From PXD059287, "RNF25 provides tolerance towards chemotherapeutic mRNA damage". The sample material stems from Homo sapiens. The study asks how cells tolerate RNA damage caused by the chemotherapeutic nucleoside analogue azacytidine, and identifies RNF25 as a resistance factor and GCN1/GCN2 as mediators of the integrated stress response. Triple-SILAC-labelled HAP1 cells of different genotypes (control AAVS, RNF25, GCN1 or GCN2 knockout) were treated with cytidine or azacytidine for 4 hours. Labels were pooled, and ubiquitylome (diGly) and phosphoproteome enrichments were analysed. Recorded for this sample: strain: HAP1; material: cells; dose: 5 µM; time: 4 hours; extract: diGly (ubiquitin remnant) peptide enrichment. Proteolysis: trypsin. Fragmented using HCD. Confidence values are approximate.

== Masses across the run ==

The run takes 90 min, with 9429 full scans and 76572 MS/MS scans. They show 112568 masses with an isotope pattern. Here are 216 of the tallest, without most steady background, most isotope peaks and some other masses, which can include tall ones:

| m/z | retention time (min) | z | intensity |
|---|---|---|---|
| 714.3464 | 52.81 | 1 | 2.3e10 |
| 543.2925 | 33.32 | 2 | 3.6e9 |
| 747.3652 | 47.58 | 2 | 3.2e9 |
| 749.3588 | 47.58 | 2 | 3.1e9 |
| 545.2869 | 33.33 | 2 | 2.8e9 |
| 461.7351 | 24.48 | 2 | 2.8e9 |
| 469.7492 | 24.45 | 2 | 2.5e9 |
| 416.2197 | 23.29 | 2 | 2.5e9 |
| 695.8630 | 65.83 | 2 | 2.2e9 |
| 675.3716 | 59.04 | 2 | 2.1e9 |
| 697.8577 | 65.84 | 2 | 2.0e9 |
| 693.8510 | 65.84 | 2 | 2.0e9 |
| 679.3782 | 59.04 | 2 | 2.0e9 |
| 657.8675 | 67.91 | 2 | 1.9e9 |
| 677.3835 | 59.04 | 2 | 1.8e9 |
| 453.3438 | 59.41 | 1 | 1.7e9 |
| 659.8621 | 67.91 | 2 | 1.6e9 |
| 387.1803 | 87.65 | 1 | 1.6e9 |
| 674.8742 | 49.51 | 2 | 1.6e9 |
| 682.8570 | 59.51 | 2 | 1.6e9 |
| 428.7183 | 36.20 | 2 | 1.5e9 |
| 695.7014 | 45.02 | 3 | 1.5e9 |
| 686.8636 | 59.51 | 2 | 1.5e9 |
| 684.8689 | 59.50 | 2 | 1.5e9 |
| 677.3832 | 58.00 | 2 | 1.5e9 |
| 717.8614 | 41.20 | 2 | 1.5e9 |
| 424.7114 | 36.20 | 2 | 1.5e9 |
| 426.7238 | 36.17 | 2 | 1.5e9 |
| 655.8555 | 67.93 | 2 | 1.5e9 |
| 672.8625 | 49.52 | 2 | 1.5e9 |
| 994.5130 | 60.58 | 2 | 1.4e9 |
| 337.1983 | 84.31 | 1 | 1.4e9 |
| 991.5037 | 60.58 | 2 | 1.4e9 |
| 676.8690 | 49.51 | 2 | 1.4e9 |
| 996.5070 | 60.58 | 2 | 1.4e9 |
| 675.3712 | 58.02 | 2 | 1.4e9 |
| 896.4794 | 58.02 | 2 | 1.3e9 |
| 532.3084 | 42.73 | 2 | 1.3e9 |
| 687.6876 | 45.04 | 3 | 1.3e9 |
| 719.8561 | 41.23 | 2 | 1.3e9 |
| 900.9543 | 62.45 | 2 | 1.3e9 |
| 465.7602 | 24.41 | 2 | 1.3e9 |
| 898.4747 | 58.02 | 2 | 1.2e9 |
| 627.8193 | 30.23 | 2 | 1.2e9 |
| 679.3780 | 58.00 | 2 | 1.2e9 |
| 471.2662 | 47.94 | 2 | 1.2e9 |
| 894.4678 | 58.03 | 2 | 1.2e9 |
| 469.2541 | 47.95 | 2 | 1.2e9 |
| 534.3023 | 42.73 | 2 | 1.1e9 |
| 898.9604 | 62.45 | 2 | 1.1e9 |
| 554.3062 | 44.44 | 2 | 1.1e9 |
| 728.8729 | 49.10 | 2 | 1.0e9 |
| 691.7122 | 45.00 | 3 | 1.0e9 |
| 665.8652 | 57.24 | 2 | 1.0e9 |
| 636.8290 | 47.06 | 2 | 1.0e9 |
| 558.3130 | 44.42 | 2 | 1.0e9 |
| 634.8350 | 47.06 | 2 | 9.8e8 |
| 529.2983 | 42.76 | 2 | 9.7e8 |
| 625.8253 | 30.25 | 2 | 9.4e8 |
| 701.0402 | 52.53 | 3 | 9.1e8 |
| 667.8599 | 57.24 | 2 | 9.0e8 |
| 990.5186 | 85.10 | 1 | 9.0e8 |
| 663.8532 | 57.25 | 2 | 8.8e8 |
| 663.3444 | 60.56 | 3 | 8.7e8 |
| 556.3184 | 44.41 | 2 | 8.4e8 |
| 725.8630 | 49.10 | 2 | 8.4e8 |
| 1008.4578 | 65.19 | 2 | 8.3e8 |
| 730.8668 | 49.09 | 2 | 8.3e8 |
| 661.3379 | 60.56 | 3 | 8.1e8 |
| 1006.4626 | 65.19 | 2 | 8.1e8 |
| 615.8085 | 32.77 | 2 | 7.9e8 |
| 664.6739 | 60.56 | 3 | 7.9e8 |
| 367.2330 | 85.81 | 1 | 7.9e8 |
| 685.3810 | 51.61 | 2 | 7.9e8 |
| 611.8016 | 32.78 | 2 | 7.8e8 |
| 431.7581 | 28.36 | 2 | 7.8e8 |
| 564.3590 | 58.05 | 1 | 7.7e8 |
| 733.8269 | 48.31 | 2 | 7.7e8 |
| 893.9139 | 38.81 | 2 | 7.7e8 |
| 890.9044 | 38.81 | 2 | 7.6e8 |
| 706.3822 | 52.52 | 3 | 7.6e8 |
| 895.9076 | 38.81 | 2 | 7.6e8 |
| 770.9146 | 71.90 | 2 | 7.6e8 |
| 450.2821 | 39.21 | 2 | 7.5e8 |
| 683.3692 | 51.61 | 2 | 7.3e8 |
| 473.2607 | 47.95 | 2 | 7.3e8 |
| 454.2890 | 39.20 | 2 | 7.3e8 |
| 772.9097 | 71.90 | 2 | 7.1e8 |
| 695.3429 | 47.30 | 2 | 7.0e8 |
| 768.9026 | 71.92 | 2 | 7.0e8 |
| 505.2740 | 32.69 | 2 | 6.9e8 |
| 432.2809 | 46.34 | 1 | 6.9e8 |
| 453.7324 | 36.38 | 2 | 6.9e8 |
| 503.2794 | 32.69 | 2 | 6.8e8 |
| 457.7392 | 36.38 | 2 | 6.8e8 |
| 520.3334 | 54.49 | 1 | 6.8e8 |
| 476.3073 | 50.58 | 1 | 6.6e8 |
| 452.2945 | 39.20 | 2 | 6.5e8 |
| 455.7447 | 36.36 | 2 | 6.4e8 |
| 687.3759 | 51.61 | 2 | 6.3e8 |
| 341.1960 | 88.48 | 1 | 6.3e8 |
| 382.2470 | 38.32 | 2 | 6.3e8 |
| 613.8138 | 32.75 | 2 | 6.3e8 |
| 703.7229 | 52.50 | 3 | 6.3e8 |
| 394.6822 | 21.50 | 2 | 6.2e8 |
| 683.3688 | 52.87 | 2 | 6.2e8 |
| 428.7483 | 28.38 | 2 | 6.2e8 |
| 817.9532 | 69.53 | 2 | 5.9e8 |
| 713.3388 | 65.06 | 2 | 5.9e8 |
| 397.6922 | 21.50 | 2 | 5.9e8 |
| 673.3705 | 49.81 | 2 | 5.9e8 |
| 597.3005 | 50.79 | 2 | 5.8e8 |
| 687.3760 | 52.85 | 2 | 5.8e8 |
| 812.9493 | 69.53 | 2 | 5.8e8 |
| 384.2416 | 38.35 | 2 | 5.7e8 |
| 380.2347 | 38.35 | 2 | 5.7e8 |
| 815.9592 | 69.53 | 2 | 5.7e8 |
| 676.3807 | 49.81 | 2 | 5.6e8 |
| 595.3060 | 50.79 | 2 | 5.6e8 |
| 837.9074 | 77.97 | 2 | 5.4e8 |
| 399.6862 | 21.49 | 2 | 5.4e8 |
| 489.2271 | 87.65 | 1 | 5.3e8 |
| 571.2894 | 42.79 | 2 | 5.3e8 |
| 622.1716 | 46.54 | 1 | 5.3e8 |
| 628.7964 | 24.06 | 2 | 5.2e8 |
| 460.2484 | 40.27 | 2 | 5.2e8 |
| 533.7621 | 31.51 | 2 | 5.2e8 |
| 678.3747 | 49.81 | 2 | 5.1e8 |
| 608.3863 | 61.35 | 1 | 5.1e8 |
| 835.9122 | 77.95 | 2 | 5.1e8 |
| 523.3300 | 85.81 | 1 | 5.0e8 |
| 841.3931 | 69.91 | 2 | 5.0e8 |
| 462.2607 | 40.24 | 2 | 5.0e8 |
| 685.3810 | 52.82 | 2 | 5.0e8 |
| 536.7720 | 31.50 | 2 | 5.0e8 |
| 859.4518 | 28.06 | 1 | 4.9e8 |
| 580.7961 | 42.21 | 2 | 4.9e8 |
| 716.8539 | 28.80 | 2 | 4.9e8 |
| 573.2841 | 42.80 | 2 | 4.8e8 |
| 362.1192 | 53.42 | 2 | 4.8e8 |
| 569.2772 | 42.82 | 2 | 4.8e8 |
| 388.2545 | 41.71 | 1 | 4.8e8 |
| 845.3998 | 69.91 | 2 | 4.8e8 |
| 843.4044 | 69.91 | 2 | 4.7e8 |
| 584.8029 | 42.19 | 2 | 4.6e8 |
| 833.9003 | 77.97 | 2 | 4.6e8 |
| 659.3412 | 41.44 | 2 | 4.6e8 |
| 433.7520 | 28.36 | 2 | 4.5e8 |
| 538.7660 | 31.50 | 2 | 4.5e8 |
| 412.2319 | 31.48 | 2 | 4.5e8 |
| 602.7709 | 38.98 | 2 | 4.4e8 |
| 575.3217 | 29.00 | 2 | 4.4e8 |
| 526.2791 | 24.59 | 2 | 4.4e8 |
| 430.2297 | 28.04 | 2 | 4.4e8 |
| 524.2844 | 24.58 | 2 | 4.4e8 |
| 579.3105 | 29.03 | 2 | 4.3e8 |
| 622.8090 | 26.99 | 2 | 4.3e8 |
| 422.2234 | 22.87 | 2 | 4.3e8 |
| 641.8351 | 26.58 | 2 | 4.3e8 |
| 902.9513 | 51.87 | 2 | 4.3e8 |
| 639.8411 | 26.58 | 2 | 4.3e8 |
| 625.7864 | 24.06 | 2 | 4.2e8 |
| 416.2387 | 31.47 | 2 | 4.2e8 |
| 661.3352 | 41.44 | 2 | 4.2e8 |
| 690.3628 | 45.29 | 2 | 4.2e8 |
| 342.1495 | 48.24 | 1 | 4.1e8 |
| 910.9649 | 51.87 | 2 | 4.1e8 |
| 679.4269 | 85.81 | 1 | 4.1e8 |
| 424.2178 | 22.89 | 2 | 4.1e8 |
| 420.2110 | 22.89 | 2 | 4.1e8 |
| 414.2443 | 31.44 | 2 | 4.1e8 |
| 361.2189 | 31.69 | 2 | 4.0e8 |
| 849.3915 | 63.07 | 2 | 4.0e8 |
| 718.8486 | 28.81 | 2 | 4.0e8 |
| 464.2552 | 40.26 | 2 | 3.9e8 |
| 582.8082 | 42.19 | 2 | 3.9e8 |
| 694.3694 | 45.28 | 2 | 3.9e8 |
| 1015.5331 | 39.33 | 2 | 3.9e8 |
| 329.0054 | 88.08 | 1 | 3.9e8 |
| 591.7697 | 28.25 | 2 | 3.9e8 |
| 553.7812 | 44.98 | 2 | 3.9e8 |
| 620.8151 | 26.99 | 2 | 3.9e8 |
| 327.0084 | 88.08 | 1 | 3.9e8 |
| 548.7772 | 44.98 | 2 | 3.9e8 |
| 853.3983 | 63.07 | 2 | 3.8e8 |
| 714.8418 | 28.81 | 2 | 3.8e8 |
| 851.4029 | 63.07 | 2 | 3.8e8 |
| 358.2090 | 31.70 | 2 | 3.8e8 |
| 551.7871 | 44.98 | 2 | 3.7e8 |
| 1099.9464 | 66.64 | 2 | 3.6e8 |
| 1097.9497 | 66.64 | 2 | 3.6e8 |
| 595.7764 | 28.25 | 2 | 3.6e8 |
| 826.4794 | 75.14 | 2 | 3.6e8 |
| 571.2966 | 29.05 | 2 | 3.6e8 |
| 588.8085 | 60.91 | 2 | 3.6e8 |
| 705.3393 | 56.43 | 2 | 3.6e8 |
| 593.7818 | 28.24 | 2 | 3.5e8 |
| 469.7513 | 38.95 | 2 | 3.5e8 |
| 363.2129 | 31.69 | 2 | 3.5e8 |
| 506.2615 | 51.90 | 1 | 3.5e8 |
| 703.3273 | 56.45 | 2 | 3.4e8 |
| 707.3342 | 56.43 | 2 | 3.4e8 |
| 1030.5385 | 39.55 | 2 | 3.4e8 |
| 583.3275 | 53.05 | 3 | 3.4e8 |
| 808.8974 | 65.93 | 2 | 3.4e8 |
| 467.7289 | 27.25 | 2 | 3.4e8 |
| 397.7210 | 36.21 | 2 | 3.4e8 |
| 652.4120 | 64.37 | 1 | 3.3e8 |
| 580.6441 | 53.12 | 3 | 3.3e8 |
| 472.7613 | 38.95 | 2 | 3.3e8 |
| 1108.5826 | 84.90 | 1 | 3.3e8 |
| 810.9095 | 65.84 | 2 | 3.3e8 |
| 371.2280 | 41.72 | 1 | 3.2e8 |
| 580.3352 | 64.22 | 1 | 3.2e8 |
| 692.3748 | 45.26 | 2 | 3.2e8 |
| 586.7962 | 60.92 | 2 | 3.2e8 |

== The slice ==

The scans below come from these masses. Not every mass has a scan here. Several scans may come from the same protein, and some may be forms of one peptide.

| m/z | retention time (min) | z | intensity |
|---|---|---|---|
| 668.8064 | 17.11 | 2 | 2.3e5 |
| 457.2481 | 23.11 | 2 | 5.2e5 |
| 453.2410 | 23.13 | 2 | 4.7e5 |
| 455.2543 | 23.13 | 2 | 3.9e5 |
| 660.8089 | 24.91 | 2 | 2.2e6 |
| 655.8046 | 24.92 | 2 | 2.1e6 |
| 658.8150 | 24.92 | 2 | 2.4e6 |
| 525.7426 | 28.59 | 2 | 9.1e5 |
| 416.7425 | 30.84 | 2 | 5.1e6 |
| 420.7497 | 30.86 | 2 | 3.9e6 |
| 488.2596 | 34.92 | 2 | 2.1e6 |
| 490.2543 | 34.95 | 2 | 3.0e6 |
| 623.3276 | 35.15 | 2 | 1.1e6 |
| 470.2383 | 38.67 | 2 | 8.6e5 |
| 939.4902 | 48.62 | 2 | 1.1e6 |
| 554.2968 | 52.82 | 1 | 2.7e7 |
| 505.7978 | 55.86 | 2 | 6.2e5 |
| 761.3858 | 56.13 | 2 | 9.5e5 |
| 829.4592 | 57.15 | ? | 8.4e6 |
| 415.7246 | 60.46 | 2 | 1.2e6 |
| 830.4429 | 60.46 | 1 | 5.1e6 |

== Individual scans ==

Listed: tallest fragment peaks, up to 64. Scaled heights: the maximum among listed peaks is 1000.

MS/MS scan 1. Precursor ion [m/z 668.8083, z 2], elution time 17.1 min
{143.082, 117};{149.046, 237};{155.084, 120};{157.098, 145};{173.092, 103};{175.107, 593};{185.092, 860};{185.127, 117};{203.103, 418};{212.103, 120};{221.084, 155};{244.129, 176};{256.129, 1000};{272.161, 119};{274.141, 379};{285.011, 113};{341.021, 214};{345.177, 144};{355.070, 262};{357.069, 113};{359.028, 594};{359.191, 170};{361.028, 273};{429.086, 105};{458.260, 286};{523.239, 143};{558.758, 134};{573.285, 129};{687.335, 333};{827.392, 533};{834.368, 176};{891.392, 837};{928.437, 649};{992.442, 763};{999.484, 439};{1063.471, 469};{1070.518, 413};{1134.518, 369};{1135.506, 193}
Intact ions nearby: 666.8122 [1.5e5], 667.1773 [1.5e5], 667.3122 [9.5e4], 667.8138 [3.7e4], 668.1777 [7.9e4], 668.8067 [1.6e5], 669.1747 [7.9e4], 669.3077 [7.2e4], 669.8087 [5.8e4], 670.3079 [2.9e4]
Ion assignments:
m/z 143.082: int. AA
m/z 173.092: int. TA
m/z 175.107: a2+
m/z 185.092: b2-H2O+
m/z 185.127: y1+
m/z 203.103: b2+
m/z 244.129: int. TAA
m/z 256.129: b3-H2O+
m/z 272.161: y2+
m/z 274.141: b3+
m/z 345.177: b4+
m/z 359.191: y3+
m/z 458.260: y4+
m/z 523.239: y10-H2O++
m/z 558.758: y11-H2O++
m/z 573.285: y5+
m/z 687.335: y6+
m/z 827.392: y8-CH4SO+
m/z 834.368: y7+
m/z 891.392: y8+
m/z 928.437: y9-CH4SO+
m/z 992.442: y9+
m/z 1063.471: y10+
m/z 1070.518: y11-CH4SO+
m/z 1134.518: y11+
Suggested sequence: TTAATGM[Oxidation]NDVSSR[Label:13C(6)15N(4)]
Posterior probability: 99%
Also possible: none in contention
Source protein: Kinesin-like protein KIF16B (KIF16B, Q96L93)

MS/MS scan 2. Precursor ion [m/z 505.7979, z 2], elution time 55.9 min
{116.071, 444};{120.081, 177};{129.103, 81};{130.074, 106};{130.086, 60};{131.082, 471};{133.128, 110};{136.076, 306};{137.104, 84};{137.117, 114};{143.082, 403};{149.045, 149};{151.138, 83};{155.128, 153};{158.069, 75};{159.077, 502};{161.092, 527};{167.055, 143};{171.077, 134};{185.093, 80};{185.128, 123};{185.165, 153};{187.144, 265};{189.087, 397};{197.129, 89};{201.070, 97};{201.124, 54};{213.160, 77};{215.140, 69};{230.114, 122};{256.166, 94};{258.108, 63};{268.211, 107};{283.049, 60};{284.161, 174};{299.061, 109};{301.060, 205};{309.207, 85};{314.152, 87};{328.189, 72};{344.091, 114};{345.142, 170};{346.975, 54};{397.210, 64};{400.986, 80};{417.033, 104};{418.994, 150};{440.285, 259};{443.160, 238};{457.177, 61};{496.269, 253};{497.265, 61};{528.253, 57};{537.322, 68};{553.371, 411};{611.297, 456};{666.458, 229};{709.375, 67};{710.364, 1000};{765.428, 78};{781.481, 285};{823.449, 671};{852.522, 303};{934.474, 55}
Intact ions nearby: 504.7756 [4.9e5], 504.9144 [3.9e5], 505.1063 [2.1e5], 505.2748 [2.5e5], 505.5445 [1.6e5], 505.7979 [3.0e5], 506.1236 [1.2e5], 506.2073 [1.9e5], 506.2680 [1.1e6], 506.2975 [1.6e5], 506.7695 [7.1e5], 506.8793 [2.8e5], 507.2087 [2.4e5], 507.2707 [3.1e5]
Ion assignments:
m/z 131.082: a2+
m/z 159.077: b2+
m/z 185.128: y1+
m/z 230.114: b3+
m/z 256.166: y2+
m/z 258.108: int. AAD
m/z 345.142: b4+
m/z 440.285: y4+
m/z 553.371: y5+
m/z 666.458: y6+
m/z 781.481: y7+
m/z 852.522: y8+
Suggested sequence: SAADIIALAR[Label:13C(6)15N(4)]
Posterior probability: 99%
Also possible: none in contention
Source protein: Dihydropyrimidinase-related protein 1 (CRMP1, Q14194)

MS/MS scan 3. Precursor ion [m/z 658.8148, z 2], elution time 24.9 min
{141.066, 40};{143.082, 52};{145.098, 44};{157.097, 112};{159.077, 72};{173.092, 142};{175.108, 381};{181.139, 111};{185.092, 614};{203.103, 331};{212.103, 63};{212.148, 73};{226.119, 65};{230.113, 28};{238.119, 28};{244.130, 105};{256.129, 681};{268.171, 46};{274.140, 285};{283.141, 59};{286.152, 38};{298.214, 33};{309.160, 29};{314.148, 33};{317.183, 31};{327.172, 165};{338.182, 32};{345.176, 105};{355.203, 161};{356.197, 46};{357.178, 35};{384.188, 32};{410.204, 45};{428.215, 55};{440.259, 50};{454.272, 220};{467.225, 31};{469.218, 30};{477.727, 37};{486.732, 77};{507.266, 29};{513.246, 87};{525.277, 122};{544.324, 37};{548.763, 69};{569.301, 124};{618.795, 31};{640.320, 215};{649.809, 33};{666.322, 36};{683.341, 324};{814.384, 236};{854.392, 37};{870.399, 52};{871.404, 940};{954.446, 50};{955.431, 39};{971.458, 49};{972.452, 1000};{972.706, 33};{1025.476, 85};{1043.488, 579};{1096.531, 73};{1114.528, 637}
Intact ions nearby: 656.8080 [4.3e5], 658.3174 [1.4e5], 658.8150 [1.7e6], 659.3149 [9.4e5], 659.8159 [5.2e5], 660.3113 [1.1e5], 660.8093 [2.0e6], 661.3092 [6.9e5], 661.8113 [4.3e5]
Relative to scan 1, the neutral mass is about 19.99 Da lighter. The peaks in common include scan 1's b2+, b3+ and b4+. Moved by the same mass: that scan's y7+ to 814.384, y8+ to 871.404, y9+ to 972.452, y10+ to 1043.488, y11+ to 1114.528.
Ion assignments:
m/z 141.066: int. TG-H2O
m/z 143.082: int. AA
m/z 145.098: int. TA-CO
m/z 159.077: int. TG
m/z 173.092: int. TA
m/z 175.108: a2+
m/z 181.139: y1+
m/z 185.092: b2-H2O+
m/z 203.103: b2+
m/z 212.103: int. ATG-H2O
m/z 226.119: int. TAA-H2O
m/z 230.113: int. ATG
m/z 244.130: int. TAA
m/z 256.129: b3-H2O+
m/z 268.171: y2+
m/z 274.140: b3+
m/z 317.183: a4+
m/z 345.176: b4+
m/z 355.203: y3+
m/z 428.215: b5-H2O+
m/z 454.272: y4+
m/z 477.727: y9-H2O++
m/z 486.732: y9++
m/z 513.246: y10-H2O++
m/z 548.763: y11-H2O++
m/z 569.301: y5+
m/z 649.809: precursor-H2O++
m/z 666.322: y6-NH3+
m/z 683.341: y6+
m/z 814.384: y7+
m/z 871.404: y8+
m/z 954.446: y9-H2O+
m/z 955.431: y9-NH3+
m/z 972.452: y9+
m/z 1025.476: y10-H2O+
m/z 1043.488: y10+
m/z 1114.528: y11+
Suggested sequence: TTAATGMNDVSSR[Label:13C(6)]
Posterior probability: 99%
Also possible: none in contention
Source protein: Kinesin-like protein KIF16B (KIF16B, Q96L93)

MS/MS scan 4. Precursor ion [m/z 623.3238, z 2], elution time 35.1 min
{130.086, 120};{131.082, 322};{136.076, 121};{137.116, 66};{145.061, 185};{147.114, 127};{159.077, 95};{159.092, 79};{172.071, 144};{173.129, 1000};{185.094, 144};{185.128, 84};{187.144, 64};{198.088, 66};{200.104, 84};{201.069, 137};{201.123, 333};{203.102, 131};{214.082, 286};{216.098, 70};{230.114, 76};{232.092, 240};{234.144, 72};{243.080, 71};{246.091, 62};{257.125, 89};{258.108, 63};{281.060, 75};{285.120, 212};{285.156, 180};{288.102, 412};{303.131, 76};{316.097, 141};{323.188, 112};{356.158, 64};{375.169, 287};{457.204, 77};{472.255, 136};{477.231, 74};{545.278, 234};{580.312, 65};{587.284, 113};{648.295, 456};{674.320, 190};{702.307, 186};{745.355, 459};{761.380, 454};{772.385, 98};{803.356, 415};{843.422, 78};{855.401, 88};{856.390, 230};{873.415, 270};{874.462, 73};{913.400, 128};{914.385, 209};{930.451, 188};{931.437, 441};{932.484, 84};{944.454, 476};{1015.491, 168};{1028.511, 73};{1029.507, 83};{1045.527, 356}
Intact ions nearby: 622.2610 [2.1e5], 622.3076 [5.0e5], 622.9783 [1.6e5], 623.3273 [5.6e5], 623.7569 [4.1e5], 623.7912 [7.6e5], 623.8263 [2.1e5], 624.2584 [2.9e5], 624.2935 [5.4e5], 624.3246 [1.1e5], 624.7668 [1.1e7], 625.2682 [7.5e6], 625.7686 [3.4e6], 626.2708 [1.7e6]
Ion assignments:
m/z 130.086: y1-NH3+
m/z 147.114: y1+
m/z 173.129: a2+
m/z 201.123: b2+
m/z 234.144: y2+
m/z 285.156: int. NGL
m/z 477.231: y4+
m/z 648.295: y6+
m/z 761.380: y7+
m/z 874.462: y8+
m/z 1028.511: y10-NH3+
m/z 1029.507: y10-NH3+ iso1
m/z 1045.527: y10+
Suggested sequence: TVNGLLGNDQSK
Posterior probability: 99%
Also possible: none in contention
Source protein: Protein Jumonji (JARID2, Q92833)

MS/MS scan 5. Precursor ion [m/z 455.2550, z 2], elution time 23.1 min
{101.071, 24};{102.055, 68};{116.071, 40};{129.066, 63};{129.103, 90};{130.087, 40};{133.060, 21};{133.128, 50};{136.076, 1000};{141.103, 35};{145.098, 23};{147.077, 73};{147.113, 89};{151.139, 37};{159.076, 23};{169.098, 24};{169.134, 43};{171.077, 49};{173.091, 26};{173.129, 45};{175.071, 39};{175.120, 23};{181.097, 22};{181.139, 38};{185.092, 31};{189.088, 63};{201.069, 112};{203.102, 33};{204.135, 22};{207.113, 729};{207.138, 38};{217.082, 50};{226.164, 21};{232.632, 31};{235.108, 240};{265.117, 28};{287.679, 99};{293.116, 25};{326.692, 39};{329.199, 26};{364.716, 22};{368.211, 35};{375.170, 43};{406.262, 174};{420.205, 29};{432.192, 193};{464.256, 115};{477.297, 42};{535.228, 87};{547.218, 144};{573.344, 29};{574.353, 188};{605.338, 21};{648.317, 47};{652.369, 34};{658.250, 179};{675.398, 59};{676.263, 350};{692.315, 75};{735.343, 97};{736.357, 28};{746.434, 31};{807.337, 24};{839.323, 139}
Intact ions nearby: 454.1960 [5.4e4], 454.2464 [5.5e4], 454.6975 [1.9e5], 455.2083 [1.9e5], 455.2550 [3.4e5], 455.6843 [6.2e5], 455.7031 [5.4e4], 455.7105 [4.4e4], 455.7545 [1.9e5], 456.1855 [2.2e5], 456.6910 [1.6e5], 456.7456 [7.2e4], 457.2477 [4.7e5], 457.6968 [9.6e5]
Ion assignments:
m/z 133.128: y1-H2O+
m/z 136.076: imm. Y
m/z 141.103: int. PA-CO
m/z 145.098: int. AT-CO
m/z 151.139: y1+
m/z 159.076: int. SA
m/z 169.098: int. PA
m/z 173.091: int. AT
m/z 185.092: int. PS
m/z 207.113: a2+
m/z 235.108: b2+
m/z 287.679: y6++
m/z 329.199: y7-H2O++
m/z 364.716: y8-H2O++
m/z 406.262: y4+
m/z 477.297: y5+
m/z 574.353: y6+
m/z 675.398: y7+
m/z 746.434: y8+
Suggested sequence: YATPAPSAK[Label:2H(4)]
Posterior probability: 99%
Also possible: none in contention
Source protein: Dihydropyrimidinase-related protein 1 (CRMP1, Q14194)

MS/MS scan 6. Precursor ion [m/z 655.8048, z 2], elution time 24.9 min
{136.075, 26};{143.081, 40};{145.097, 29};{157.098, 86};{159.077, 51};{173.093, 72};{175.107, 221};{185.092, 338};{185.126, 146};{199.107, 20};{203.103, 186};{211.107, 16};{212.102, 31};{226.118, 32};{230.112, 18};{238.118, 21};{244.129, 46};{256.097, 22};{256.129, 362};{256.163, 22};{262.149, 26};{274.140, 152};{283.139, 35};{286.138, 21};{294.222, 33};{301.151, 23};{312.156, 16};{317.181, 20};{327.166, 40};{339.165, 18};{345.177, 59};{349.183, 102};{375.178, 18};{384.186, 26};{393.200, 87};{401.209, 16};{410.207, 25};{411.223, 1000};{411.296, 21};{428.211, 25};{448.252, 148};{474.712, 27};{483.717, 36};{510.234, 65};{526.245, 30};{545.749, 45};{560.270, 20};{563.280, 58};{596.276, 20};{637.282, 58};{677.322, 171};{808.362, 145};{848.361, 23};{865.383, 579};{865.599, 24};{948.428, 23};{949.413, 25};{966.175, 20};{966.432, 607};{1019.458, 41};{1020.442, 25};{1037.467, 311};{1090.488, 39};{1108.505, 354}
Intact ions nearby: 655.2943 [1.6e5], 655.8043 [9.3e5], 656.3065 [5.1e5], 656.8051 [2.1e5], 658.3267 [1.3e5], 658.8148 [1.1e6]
Against scan 3, the neutral mass is about 6.02 Da lighter. The peaks in common include scan 3's b2+, b3+ and b4+. Shifted by that mass: scan 3's y2+ to 262.149, y3+ to 349.183, y4+ to 448.252, y5+ to 563.280, y6+ to 677.322.
Ion assignments:
m/z 143.081: int. AA
m/z 145.097: int. TA-CO
m/z 159.077: int. TG
m/z 173.093: int. TA
m/z 175.107: a2+
m/z 185.092: b2-H2O+
m/z 203.103: b2+
m/z 212.102: int. ATG-H2O
m/z 226.118: int. TAA-H2O
m/z 230.112: int. ATG
m/z 244.129: int. TAA
m/z 256.129: b3-H2O+
m/z 262.149: y2+
m/z 274.140: b3+
m/z 301.151: int. AATG
m/z 317.181: a4+
m/z 327.166: b4-H2O+
m/z 339.165: y6++
m/z 345.177: b4+
m/z 349.183: y3+
m/z 428.211: b5-H2O+
m/z 448.252: y4+
m/z 474.712: y9-H2O++
m/z 483.717: y9++
m/z 510.234: y10-H2O++
m/z 545.749: y11-H2O++
m/z 563.280: y5+
m/z 596.276: y12-H2O++
m/z 677.322: y6+
m/z 808.362: y7+
m/z 848.361: y8-NH3+
m/z 865.383: y8+
m/z 948.428: y9-H2O+
m/z 949.413: y9-NH3+
m/z 966.432: y9+
m/z 1019.458: y10-H2O+
m/z 1020.442: y10-NH3+
m/z 1037.467: y10+
m/z 1090.488: y11-H2O+
m/z 1108.505: y11+
Suggested sequence: TTAATGMNDVSSR
Posterior probability: 99%
Also possible: none in contention
Source protein: Kinesin-like protein KIF16B (KIF16B, Q96L93)

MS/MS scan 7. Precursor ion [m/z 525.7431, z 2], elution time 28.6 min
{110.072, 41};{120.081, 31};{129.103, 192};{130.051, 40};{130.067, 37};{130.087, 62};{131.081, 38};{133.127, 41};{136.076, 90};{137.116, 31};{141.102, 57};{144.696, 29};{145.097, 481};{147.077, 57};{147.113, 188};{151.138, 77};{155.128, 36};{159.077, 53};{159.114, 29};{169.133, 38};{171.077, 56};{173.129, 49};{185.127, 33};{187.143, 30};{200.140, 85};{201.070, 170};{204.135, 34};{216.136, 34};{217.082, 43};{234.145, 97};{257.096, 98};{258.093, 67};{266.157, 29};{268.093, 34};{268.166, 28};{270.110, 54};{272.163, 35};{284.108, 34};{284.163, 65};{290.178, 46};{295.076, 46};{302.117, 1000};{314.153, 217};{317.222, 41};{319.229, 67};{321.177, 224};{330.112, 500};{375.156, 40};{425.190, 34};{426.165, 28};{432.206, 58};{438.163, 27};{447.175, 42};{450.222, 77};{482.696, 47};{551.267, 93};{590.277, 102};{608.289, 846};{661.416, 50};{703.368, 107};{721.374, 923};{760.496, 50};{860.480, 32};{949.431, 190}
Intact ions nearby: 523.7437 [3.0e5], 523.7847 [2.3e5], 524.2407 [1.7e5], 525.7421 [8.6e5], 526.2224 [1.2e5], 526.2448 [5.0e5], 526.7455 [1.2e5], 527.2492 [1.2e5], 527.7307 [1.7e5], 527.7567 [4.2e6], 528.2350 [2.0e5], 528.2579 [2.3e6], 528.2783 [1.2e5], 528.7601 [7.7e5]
Ion assignments:
m/z 129.103: y1-H2O+
m/z 130.087: y1-NH3+
m/z 131.081: int. GT-CO
m/z 147.113: y1+
m/z 159.077: int. GT
m/z 216.136: y2-H2O+
m/z 217.082: int. ES
m/z 234.145: y2+
m/z 272.163: int. LGT
m/z 302.117: a2+
m/z 321.177: y3+
m/z 330.112: b2+
m/z 425.190: b3-H2O+
m/z 432.206: y4-H2O+
m/z 450.222: y4+
m/z 551.267: y5+
m/z 590.277: y6-H2O+
m/z 608.289: y6+
m/z 703.368: y7-H2O+
m/z 721.374: y7+
m/z 949.431: y8+
Suggested sequence: TC[+125.0477]LGTESSK
Posterior probability: 90%
Also possible: none in contention
Source protein: Consortin (CNST, Q6PJW8)

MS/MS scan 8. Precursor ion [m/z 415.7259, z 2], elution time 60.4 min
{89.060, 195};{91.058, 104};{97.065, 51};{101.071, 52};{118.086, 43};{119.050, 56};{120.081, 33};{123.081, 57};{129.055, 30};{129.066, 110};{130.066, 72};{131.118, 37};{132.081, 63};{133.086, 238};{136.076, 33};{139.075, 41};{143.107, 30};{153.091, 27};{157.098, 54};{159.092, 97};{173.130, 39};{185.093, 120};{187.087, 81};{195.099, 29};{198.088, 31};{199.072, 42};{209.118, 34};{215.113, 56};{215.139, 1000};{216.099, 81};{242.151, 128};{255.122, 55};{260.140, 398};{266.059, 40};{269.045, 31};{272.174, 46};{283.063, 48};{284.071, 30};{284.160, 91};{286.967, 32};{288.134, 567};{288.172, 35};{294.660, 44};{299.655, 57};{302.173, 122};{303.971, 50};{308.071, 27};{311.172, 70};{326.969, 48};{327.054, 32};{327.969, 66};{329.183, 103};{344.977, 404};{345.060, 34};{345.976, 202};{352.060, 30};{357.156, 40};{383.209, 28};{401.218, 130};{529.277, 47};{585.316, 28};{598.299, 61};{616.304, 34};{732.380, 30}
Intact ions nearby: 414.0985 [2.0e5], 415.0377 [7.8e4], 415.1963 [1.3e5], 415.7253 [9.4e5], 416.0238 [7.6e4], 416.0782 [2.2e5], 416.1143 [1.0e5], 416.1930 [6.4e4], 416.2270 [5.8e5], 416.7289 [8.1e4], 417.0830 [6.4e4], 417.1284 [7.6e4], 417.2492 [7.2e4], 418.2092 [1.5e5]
Ion assignments:
m/z 101.071: imm. Q
m/z 118.086: y1+
m/z 157.098: int. SP-CO
m/z 159.092: imm. W
m/z 185.093: int. SP
m/z 198.088: int. QS-H2O
m/z 215.139: y2+
m/z 216.099: int. QS
m/z 242.151: int. LQ
m/z 260.140: a2+
m/z 284.160: y3-H2O+
m/z 288.134: b2+
m/z 302.173: y3+
m/z 311.172: int. LQS-H2O
m/z 329.183: int. LQS
m/z 383.209: b3-H2O+
m/z 401.218: b3+
m/z 529.277: b4+
m/z 598.299: b5-H2O+
m/z 616.304: b5+
Suggested sequence: TWLQSPV
Posterior probability: 95%
Also possible: none in contention
Source protein: Rhotekin (RTKN, Q9BST9)

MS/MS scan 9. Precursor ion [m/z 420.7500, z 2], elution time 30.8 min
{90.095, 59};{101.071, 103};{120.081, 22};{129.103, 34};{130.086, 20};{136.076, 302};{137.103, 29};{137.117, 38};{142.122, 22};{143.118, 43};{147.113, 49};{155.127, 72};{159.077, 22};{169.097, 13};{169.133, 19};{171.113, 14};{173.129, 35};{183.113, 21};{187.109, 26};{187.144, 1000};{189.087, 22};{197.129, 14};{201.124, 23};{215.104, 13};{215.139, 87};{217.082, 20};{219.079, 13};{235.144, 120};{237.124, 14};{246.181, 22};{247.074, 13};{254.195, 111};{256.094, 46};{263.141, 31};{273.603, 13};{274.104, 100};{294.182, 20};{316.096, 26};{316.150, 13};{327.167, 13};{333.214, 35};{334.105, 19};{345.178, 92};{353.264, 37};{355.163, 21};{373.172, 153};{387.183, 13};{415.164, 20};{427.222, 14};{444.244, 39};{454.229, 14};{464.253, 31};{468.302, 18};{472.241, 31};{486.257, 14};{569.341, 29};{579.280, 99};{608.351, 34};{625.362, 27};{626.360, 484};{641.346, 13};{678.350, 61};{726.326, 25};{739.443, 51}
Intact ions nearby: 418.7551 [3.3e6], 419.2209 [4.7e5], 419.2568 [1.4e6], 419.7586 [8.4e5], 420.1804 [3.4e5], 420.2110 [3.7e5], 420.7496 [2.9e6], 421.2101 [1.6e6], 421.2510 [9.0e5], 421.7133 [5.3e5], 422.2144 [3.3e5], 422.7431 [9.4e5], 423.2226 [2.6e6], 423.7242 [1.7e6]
Ion assignments:
m/z 137.117: y1-H2O+
m/z 143.118: int. LG-CO
m/z 155.127: y1+
m/z 159.077: int. GT
m/z 171.113: int. LG
m/z 187.109: int. DV-CO
m/z 187.144: a2+
m/z 189.087: int. TD-CO
m/z 197.129: b2-H2O+
m/z 215.104: int. DV
m/z 215.139: b2+
m/z 217.082: int. TD
m/z 254.195: y2+
m/z 256.094: int. GTD-H2O
m/z 274.104: int. GTD
m/z 316.150: int. TDV
m/z 353.264: y3+
m/z 373.172: int. GTDV
m/z 569.341: y5+
m/z 608.351: y6-H2O+
m/z 626.360: y6+
m/z 739.443: y7+
Suggested sequence: TLGTDVVK[Label:13C(6)15N(2)]
Posterior probability: 99%
Also possible: none in contention
Source protein: Kinesin-like protein KIF16B (KIF16B, Q96L93)

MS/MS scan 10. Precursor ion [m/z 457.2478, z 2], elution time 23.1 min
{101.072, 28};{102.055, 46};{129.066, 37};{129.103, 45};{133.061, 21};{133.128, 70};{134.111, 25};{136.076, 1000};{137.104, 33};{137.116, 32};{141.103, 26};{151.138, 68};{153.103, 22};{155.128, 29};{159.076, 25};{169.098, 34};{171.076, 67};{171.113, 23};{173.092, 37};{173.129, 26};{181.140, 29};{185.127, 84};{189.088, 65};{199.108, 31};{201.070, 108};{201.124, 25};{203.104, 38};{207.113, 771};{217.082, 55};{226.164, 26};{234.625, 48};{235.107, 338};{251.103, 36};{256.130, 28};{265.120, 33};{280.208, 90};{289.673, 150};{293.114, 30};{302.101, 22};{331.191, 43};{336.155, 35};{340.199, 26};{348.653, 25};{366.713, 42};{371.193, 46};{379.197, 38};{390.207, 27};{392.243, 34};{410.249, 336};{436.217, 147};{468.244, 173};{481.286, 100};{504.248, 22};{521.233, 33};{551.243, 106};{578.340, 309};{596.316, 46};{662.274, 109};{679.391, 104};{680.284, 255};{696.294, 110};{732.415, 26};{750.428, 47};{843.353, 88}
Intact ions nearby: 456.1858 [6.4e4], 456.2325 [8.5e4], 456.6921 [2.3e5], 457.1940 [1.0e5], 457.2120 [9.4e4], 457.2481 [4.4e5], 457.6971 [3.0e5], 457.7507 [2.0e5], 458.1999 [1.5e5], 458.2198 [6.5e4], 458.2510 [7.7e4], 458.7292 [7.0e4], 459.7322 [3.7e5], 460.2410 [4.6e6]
Compared with scan 5, the neutral mass is about 3.99 Da heavier. Shared peaks include scan 5's b2+. Moved by the same mass, divided by the ion's charge: scan 5's y1+ to 155.128, y4+ to 410.249, y5+ to 481.286, y6+ to 578.340, y6++ to 289.673.
Ion assignments:
m/z 136.076: imm. Y
m/z 137.116: y1-H2O+
m/z 141.103: int. PA-CO
m/z 155.128: y1+
m/z 159.076: int. SA
m/z 169.098: int. PA
m/z 171.113: int. TP-CO
m/z 173.092: int. AT
m/z 199.108: int. TP
m/z 207.113: a2+
m/z 226.164: y2+
m/z 235.107: b2+
m/z 256.130: int. APS
m/z 289.673: y6++
m/z 331.191: y7-H2O++
m/z 336.155: b3+
m/z 340.199: y7++
m/z 366.713: y8-H2O++
m/z 392.243: y4-H2O+
m/z 410.249: y4+
m/z 481.286: y5+
m/z 504.248: b5+
m/z 578.340: y6+
m/z 679.391: y7+
m/z 732.415: y8-H2O+
m/z 750.428: y8+
Suggested sequence: YATPAPSAK[Label:13C(6)15N(2)]
Posterior probability: 99%
Also possible: none in contention
Source protein: Dihydropyrimidinase-related protein 1 (CRMP1, Q14194)

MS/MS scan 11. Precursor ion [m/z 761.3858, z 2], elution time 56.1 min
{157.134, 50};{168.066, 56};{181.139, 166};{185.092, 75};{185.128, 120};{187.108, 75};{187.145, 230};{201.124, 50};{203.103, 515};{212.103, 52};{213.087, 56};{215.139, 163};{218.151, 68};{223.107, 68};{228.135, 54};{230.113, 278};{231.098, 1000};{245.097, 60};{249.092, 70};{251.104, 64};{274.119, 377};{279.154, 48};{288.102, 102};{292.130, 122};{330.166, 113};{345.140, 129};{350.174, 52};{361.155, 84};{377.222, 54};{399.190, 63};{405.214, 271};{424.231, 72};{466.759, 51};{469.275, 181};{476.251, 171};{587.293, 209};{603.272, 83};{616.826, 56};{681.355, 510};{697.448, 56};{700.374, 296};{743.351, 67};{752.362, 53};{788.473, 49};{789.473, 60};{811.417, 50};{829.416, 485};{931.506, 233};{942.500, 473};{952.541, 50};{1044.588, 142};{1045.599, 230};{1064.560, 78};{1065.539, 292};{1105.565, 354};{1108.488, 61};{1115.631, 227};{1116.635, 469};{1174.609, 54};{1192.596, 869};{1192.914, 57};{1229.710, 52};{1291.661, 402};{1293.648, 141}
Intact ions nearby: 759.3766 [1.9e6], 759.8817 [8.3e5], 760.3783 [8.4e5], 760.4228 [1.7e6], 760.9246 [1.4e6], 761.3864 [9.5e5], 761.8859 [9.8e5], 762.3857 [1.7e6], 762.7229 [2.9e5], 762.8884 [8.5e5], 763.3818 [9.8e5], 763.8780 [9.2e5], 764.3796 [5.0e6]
Ion assignments:
m/z 181.139: y1+
m/z 187.108: int. VS
m/z 203.103: a2+
m/z 213.087: b2-H2O+
m/z 223.107: int. SY-CO
m/z 231.098: b2+
m/z 251.104: int. SY
m/z 330.166: b3+
m/z 350.174: int. VSY
m/z 399.190: b4-H2O+
m/z 587.293: y4+
m/z 700.374: y5+
m/z 829.416: y6+
m/z 942.500: y7+
m/z 1105.565: y8+
m/z 1192.596: y9+
m/z 1291.661: y10+
Suggested sequence: TEVSYLEIYNER[Label:13C(6)]
Posterior probability: 99%
Also possible: none in contention
Source protein: Kinesin-like protein KIF16B (KIF16B, Q96L93)

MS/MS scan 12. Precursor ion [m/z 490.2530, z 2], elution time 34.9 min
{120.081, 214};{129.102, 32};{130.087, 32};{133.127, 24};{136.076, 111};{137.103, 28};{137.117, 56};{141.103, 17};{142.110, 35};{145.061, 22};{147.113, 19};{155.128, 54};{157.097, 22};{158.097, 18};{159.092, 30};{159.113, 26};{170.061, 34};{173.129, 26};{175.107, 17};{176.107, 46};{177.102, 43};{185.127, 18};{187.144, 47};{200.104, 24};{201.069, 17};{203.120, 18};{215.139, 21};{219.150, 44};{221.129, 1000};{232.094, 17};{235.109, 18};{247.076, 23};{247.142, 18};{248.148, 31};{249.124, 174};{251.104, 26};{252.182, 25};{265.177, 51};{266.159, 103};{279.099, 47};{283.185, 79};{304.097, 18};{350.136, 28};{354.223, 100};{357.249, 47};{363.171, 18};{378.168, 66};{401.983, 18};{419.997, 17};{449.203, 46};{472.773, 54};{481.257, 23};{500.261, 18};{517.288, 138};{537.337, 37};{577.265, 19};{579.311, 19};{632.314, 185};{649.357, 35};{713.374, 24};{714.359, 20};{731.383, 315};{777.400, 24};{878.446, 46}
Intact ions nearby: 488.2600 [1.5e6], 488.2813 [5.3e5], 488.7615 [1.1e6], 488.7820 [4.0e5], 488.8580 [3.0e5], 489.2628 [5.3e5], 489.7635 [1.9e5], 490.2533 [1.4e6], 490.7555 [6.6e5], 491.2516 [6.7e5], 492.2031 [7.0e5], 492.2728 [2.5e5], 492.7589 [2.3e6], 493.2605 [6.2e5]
Ion assignments:
m/z 120.081: imm. F
m/z 136.076: imm. Y
m/z 137.117: y1-H2O+
m/z 155.128: y1+
m/z 200.104: int. AQ
m/z 219.150: int. FV-CO
m/z 221.129: a2+
m/z 235.109: int. YA
m/z 247.142: int. FV
m/z 249.124: b2+
m/z 251.104: int. DY-CO
m/z 265.177: y2-H2O+
m/z 266.159: y2-NH3+
m/z 279.099: int. DY
m/z 283.185: y2+
m/z 350.136: int. DYA
m/z 354.223: y3+
m/z 378.168: int. VDY
m/z 449.203: int. VDYA
m/z 500.261: y4-NH3+
m/z 517.288: y4+
m/z 632.314: y5+
m/z 713.374: y6-H2O+
m/z 714.359: y6-NH3+
m/z 731.383: y6+
m/z 878.446: y7+
Suggested sequence: TFVDYAQK[Label:13C(6)15N(2)]
Posterior probability: 99%
Also possible: none in contention
Source protein: Monoacylglycerol lipase ABHD2 (ABHD2, P08910)

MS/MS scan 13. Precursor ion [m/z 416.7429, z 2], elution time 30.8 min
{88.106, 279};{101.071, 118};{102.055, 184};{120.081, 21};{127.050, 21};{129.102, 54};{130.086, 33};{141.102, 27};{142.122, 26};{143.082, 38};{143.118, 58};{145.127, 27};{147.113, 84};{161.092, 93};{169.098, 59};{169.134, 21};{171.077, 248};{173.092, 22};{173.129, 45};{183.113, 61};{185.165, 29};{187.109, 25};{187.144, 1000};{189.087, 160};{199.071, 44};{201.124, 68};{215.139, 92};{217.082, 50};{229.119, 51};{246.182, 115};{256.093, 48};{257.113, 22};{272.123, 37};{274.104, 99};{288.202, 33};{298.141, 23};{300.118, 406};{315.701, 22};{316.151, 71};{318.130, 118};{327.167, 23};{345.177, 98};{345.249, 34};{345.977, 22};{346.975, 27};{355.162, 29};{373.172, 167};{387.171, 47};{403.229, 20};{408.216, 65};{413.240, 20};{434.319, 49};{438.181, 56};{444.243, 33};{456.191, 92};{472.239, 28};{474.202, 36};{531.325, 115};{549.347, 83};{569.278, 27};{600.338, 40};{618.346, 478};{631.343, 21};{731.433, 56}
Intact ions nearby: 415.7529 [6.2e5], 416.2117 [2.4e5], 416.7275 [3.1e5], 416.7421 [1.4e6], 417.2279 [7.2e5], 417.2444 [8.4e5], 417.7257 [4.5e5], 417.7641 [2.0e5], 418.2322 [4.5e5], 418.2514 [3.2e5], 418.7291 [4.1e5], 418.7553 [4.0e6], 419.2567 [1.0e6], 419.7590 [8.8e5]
Relative to scan 9, the neutral mass is about 8.01 Da lighter. The peaks in common include scan 9's b2+. Moved by the same mass: scan 9's y1+ to 147.113, y2+ to 246.182, y3+ to 345.249, y6+ to 618.346, y7+ to 731.433.
Ion assignments:
m/z 129.102: y1-H2O+
m/z 130.086: y1-NH3+
m/z 147.113: y1+
m/z 187.144: a2+
m/z 215.139: b2+
m/z 246.182: y2+
m/z 256.093: int. GTD-H2O
m/z 274.104: int. GTD
m/z 298.141: int. TDV-H2O
m/z 316.151: int. TDV
m/z 345.249: y3+
m/z 373.172: int. GTDV
m/z 600.338: y6-H2O+
m/z 618.346: y6+
m/z 731.433: y7+
Suggested sequence: TLGTDVVK
Posterior probability: 95%
Also possible: none in contention
Source protein: Kinesin-like protein KIF16B (KIF16B, Q96L93)

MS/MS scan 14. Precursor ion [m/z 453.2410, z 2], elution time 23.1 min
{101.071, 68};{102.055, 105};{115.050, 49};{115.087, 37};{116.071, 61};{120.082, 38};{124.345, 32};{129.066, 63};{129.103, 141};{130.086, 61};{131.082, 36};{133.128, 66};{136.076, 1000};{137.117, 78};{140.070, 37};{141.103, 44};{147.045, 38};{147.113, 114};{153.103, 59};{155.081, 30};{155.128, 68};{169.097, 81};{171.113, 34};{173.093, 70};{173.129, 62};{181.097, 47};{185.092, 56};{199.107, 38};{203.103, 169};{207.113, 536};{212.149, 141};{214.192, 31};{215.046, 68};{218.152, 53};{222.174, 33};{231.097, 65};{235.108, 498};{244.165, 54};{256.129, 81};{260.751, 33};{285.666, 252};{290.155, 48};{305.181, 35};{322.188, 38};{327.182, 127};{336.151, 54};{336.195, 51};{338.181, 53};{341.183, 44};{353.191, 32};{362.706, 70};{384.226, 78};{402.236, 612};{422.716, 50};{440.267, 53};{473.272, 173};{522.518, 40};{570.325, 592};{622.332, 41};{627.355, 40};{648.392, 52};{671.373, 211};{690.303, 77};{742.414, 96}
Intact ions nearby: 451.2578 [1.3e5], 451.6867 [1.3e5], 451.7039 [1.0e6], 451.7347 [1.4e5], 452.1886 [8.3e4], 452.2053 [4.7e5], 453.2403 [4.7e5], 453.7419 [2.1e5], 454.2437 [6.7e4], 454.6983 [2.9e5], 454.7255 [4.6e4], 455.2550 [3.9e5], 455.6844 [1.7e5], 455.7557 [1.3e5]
Against scan 5, the neutral mass is about 4.03 Da lighter. Shared peaks include scan 5's b2+. Moved by the same mass, divided by the ion's charge: scan 5's y1+ to 147.113, y4+ to 402.236, y5+ to 473.272, y6+ to 570.325, y6++ to 285.666.
Ion assignments:
m/z 129.103: y1-H2O+
m/z 130.086: y1-NH3+
m/z 136.076: imm. Y
m/z 141.103: int. PA-CO
m/z 147.113: y1+
m/z 155.081: int. AT-H2O
m/z 169.097: int. PA
m/z 171.113: int. TP-CO
m/z 173.093: int. AT
m/z 181.097: int. TP-H2O
m/z 185.092: int. PS
m/z 199.107: int. TP
m/z 207.113: a2+
m/z 218.152: y2+
m/z 235.108: b2+
m/z 256.129: int. APS
m/z 285.666: y6++
m/z 305.181: y3+
m/z 327.182: y7-H2O++
m/z 341.183: int. ATPA
m/z 362.706: y8-H2O++
m/z 384.226: y4-H2O+
m/z 402.236: y4+
m/z 473.272: y5+
m/z 570.325: y6+
m/z 671.373: y7+
m/z 742.414: y8+
Suggested sequence: YATPAPSAK
Posterior probability: 99%
Also possible: none in contention
Source protein: Dihydropyrimidinase-related protein 1 (CRMP1, Q14194)

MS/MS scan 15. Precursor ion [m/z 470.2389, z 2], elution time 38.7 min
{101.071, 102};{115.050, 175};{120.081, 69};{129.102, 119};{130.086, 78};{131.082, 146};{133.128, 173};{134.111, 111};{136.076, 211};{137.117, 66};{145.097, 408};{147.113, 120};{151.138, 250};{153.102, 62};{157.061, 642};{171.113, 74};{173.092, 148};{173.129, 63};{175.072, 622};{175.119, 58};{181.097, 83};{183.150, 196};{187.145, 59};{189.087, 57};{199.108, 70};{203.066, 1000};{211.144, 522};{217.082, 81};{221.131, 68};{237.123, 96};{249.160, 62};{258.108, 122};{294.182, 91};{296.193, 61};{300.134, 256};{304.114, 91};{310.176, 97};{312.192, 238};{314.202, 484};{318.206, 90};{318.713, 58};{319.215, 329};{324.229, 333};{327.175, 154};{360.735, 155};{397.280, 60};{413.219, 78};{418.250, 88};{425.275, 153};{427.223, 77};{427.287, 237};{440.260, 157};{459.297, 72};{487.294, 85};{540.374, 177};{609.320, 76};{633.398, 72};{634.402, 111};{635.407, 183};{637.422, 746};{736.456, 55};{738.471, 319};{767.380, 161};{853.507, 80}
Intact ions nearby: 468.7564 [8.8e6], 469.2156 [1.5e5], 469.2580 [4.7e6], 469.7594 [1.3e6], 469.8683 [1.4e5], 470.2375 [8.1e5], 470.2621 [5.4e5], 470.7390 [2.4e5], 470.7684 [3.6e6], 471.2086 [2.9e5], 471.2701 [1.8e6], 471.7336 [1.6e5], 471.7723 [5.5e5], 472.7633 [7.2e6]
Ion assignments: none made
Suggested sequence: unknown

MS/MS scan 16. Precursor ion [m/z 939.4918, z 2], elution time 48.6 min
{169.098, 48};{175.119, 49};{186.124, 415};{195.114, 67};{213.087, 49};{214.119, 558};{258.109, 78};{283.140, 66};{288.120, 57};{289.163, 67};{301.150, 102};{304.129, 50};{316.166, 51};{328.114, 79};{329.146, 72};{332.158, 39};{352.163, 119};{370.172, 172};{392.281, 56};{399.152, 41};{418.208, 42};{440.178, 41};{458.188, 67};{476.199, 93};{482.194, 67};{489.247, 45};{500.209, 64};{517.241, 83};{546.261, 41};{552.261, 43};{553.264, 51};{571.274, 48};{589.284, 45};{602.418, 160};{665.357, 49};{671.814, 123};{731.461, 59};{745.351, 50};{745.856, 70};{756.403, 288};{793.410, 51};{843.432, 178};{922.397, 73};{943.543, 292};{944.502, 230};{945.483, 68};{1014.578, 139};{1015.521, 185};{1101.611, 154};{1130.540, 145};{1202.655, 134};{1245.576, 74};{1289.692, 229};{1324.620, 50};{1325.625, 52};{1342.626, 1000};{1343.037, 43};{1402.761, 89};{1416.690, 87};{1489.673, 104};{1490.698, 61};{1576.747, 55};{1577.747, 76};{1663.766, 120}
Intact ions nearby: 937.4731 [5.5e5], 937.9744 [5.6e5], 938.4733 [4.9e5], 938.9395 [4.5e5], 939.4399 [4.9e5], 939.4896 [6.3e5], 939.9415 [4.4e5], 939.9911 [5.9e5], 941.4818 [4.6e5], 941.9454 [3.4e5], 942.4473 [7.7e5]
Ion assignments:
m/z 258.109: b3-H2O+
m/z 288.120: int. SAE
m/z 329.146: b4-H2O+
m/z 392.281: y3+
m/z 458.188: b5-H2O+
m/z 476.199: b5+
m/z 571.274: b6-H2O+
m/z 589.284: b6+
m/z 602.418: y5+
m/z 731.461: y6+
m/z 793.410: y15-NH3++
m/z 943.543: y8+
m/z 1014.578: y9+
m/z 1101.611: y10+
m/z 1202.655: y11+
m/z 1289.692: y12+
Suggested sequence: TSSAELSTSAPDEPLLQK[Label:2H(4)]
Posterior probability: 99%
Also possible: none in contention
Source protein: Serine/threonine-protein kinase D1 (PRKD1, Q15139)

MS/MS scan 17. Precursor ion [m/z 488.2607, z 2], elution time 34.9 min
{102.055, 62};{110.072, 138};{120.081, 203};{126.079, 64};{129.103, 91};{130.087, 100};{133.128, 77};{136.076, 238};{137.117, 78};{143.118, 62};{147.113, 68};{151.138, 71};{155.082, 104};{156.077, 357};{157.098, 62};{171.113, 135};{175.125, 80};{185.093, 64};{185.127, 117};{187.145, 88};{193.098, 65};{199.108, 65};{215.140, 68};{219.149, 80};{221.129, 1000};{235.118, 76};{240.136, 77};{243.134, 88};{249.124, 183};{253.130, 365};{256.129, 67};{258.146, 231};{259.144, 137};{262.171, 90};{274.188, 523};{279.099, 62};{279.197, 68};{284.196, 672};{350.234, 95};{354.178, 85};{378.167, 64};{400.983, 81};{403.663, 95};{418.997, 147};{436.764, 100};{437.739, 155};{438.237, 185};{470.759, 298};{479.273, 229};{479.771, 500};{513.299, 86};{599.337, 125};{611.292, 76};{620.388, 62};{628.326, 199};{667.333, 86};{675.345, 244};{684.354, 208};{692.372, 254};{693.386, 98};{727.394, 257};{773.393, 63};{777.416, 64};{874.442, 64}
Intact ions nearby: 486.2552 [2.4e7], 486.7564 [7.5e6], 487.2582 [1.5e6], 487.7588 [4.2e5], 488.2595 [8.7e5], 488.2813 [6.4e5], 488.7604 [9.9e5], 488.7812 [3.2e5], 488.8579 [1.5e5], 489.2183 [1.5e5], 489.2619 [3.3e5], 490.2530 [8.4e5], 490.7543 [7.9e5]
Against scan 12, this peptide measures about 3.98 Da lighter. The peaks in common include that scan's b2+. Shifted by that mass: scan 12's y1+ to 151.138, y2+ to 279.197, y3+ to 350.234, y4+ to 513.299, y5+ to 628.326.
Ion assignments:
m/z 120.081: imm. F
m/z 133.128: y1-H2O+
m/z 136.076: imm. Y
m/z 151.138: y1+
m/z 221.129: a2+
m/z 249.124: b2+
m/z 262.171: y2-NH3+
m/z 279.197: y2+
m/z 350.234: y3+
m/z 378.167: int. VDY
m/z 437.739: y7++
m/z 513.299: y4+
m/z 628.326: y5+
m/z 727.394: y6+
Suggested sequence: TFVDYAQK[Label:2H(4)]
Posterior probability: 98%
Also possible: none in contention
Source protein: Monoacylglycerol lipase ABHD2 (ABHD2, P08910)

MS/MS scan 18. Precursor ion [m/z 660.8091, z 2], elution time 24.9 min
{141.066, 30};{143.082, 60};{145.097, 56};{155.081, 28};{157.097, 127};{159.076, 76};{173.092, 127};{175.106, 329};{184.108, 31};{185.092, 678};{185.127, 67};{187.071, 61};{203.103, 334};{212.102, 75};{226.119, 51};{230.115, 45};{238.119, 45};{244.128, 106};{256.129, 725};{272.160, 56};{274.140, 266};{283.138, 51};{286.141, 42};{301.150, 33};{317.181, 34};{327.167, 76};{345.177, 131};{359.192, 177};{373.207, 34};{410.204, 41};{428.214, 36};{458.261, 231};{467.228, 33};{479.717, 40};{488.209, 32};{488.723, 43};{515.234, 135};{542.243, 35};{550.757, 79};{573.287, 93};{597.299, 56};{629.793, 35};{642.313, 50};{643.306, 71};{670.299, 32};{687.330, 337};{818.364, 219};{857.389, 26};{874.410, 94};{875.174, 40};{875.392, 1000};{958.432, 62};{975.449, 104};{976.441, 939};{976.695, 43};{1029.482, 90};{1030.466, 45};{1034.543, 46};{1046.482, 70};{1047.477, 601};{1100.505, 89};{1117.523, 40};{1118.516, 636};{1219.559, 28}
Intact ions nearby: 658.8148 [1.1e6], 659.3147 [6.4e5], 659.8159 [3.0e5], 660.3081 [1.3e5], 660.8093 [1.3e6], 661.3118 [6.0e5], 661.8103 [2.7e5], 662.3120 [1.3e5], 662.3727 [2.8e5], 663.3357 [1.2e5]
Compared with scan 6, the neutral mass is about 10.01 Da heavier. Recurring here: scan 6's b2+, b3+ and b4+. Shifted by that mass: scan 6's y2+ to 272.160, y3+ to 359.192, y4+ to 458.261, y5+ to 573.287, y6+ to 687.330.
Ion assignments:
m/z 141.066: int. TG-H2O
m/z 143.082: int. AA
m/z 145.097: int. TA-CO
m/z 155.081: int. TA-H2O
m/z 159.076: int. TG
m/z 173.092: int. TA
m/z 175.106: a2+
m/z 185.092: b2-H2O+
m/z 185.127: y1+
m/z 203.103: b2+
m/z 212.102: int. ATG-H2O
m/z 226.119: int. TAA-H2O
m/z 230.115: int. ATG
m/z 244.128: int. TAA
m/z 256.129: b3-H2O+
m/z 272.160: y2+
m/z 274.140: b3+
m/z 301.150: int. AATG
m/z 317.181: a4+
m/z 327.167: b4-H2O+
m/z 345.177: b4+
m/z 359.192: y3+
m/z 428.214: b5-H2O+
m/z 458.261: y4+
m/z 479.717: y9-H2O++
m/z 488.723: y9++
m/z 515.234: y10-H2O++
m/z 550.757: y11-H2O++
m/z 573.287: y5+
m/z 670.299: y6-NH3+
m/z 687.330: y6+
m/z 818.364: y7+
m/z 857.389: y8-H2O+
m/z 875.392: y8+
m/z 958.432: y9-H2O+
m/z 976.441: y9+
m/z 1047.477: y10+
m/z 1100.505: y11-H2O+
m/z 1118.516: y11+
m/z 1219.559: y12+
Suggested sequence: TTAATGMNDVSSR[Label:13C(6)15N(4)]
Posterior probability: 99%
Also possible: none in contention
Source protein: Kinesin-like protein KIF16B (KIF16B, Q96L93)

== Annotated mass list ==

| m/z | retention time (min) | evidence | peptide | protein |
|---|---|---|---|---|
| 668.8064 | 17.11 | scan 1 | TTAATGM[Oxidation]NDVSSR[Label:13C(6)15N(4)] | KIF16B |
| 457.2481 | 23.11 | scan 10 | YATPAPSAK[Label:13C(6)15N(2)] | CRMP1 |
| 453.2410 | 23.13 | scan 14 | YATPAPSAK | CRMP1 |
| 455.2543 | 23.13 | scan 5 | YATPAPSAK[Label:2H(4)] | CRMP1 |
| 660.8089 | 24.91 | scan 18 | TTAATGMNDVSSR[Label:13C(6)15N(4)] | KIF16B |
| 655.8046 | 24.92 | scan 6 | TTAATGMNDVSSR | KIF16B |
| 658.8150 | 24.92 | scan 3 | TTAATGMNDVSSR[Label:13C(6)] | KIF16B |
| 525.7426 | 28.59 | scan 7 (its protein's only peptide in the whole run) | TC[+125.0477]LGTESSK | CNST (rests on one peptide) |
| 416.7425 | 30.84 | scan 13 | TLGTDVVK | KIF16B |
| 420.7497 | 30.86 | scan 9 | TLGTDVVK[Label:13C(6)15N(2)] | KIF16B |
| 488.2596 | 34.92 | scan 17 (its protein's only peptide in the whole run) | TFVDYAQK[Label:2H(4)] | ABHD2 (rests on one peptide) |
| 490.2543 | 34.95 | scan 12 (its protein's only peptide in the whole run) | TFVDYAQK[Label:13C(6)15N(2)] | ABHD2 (rests on one peptide) |
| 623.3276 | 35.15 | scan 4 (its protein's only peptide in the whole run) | TVNGLLGNDQSK | JARID2 (rests on one peptide) |
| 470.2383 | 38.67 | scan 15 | unlabelled | - |
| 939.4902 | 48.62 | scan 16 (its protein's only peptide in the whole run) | TSSAELSTSAPDEPLLQK[Label:2H(4)] | PRKD1 (rests on one peptide) |
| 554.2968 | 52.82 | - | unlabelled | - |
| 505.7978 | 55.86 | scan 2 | SAADIIALAR[Label:13C(6)15N(4)] | CRMP1 |
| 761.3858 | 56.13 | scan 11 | TEVSYLEIYNER[Label:13C(6)] | KIF16B |
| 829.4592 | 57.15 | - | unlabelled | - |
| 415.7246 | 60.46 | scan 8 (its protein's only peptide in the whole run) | TWLQSPV | RTKN (rests on one peptide) |
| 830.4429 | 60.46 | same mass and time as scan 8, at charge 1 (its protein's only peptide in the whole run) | TWLQSPV | RTKN (rests on one peptide) |

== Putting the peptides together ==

- Scans 1, 3, 6, 9, 11, 13 and 18: 3 peptides of Kinesin-like protein KIF16B (KIF16B, Q96L93). These scans cover residues 81-88, 146-157 and 210-222 of its 1317 residues.
- Scans 2, 5, 10 and 14: 2 peptides of Dihydropyrimidinase-related protein 1 (CRMP1, Q14194). These scans cover residues 259-268 and 512-520 of its 572 residues.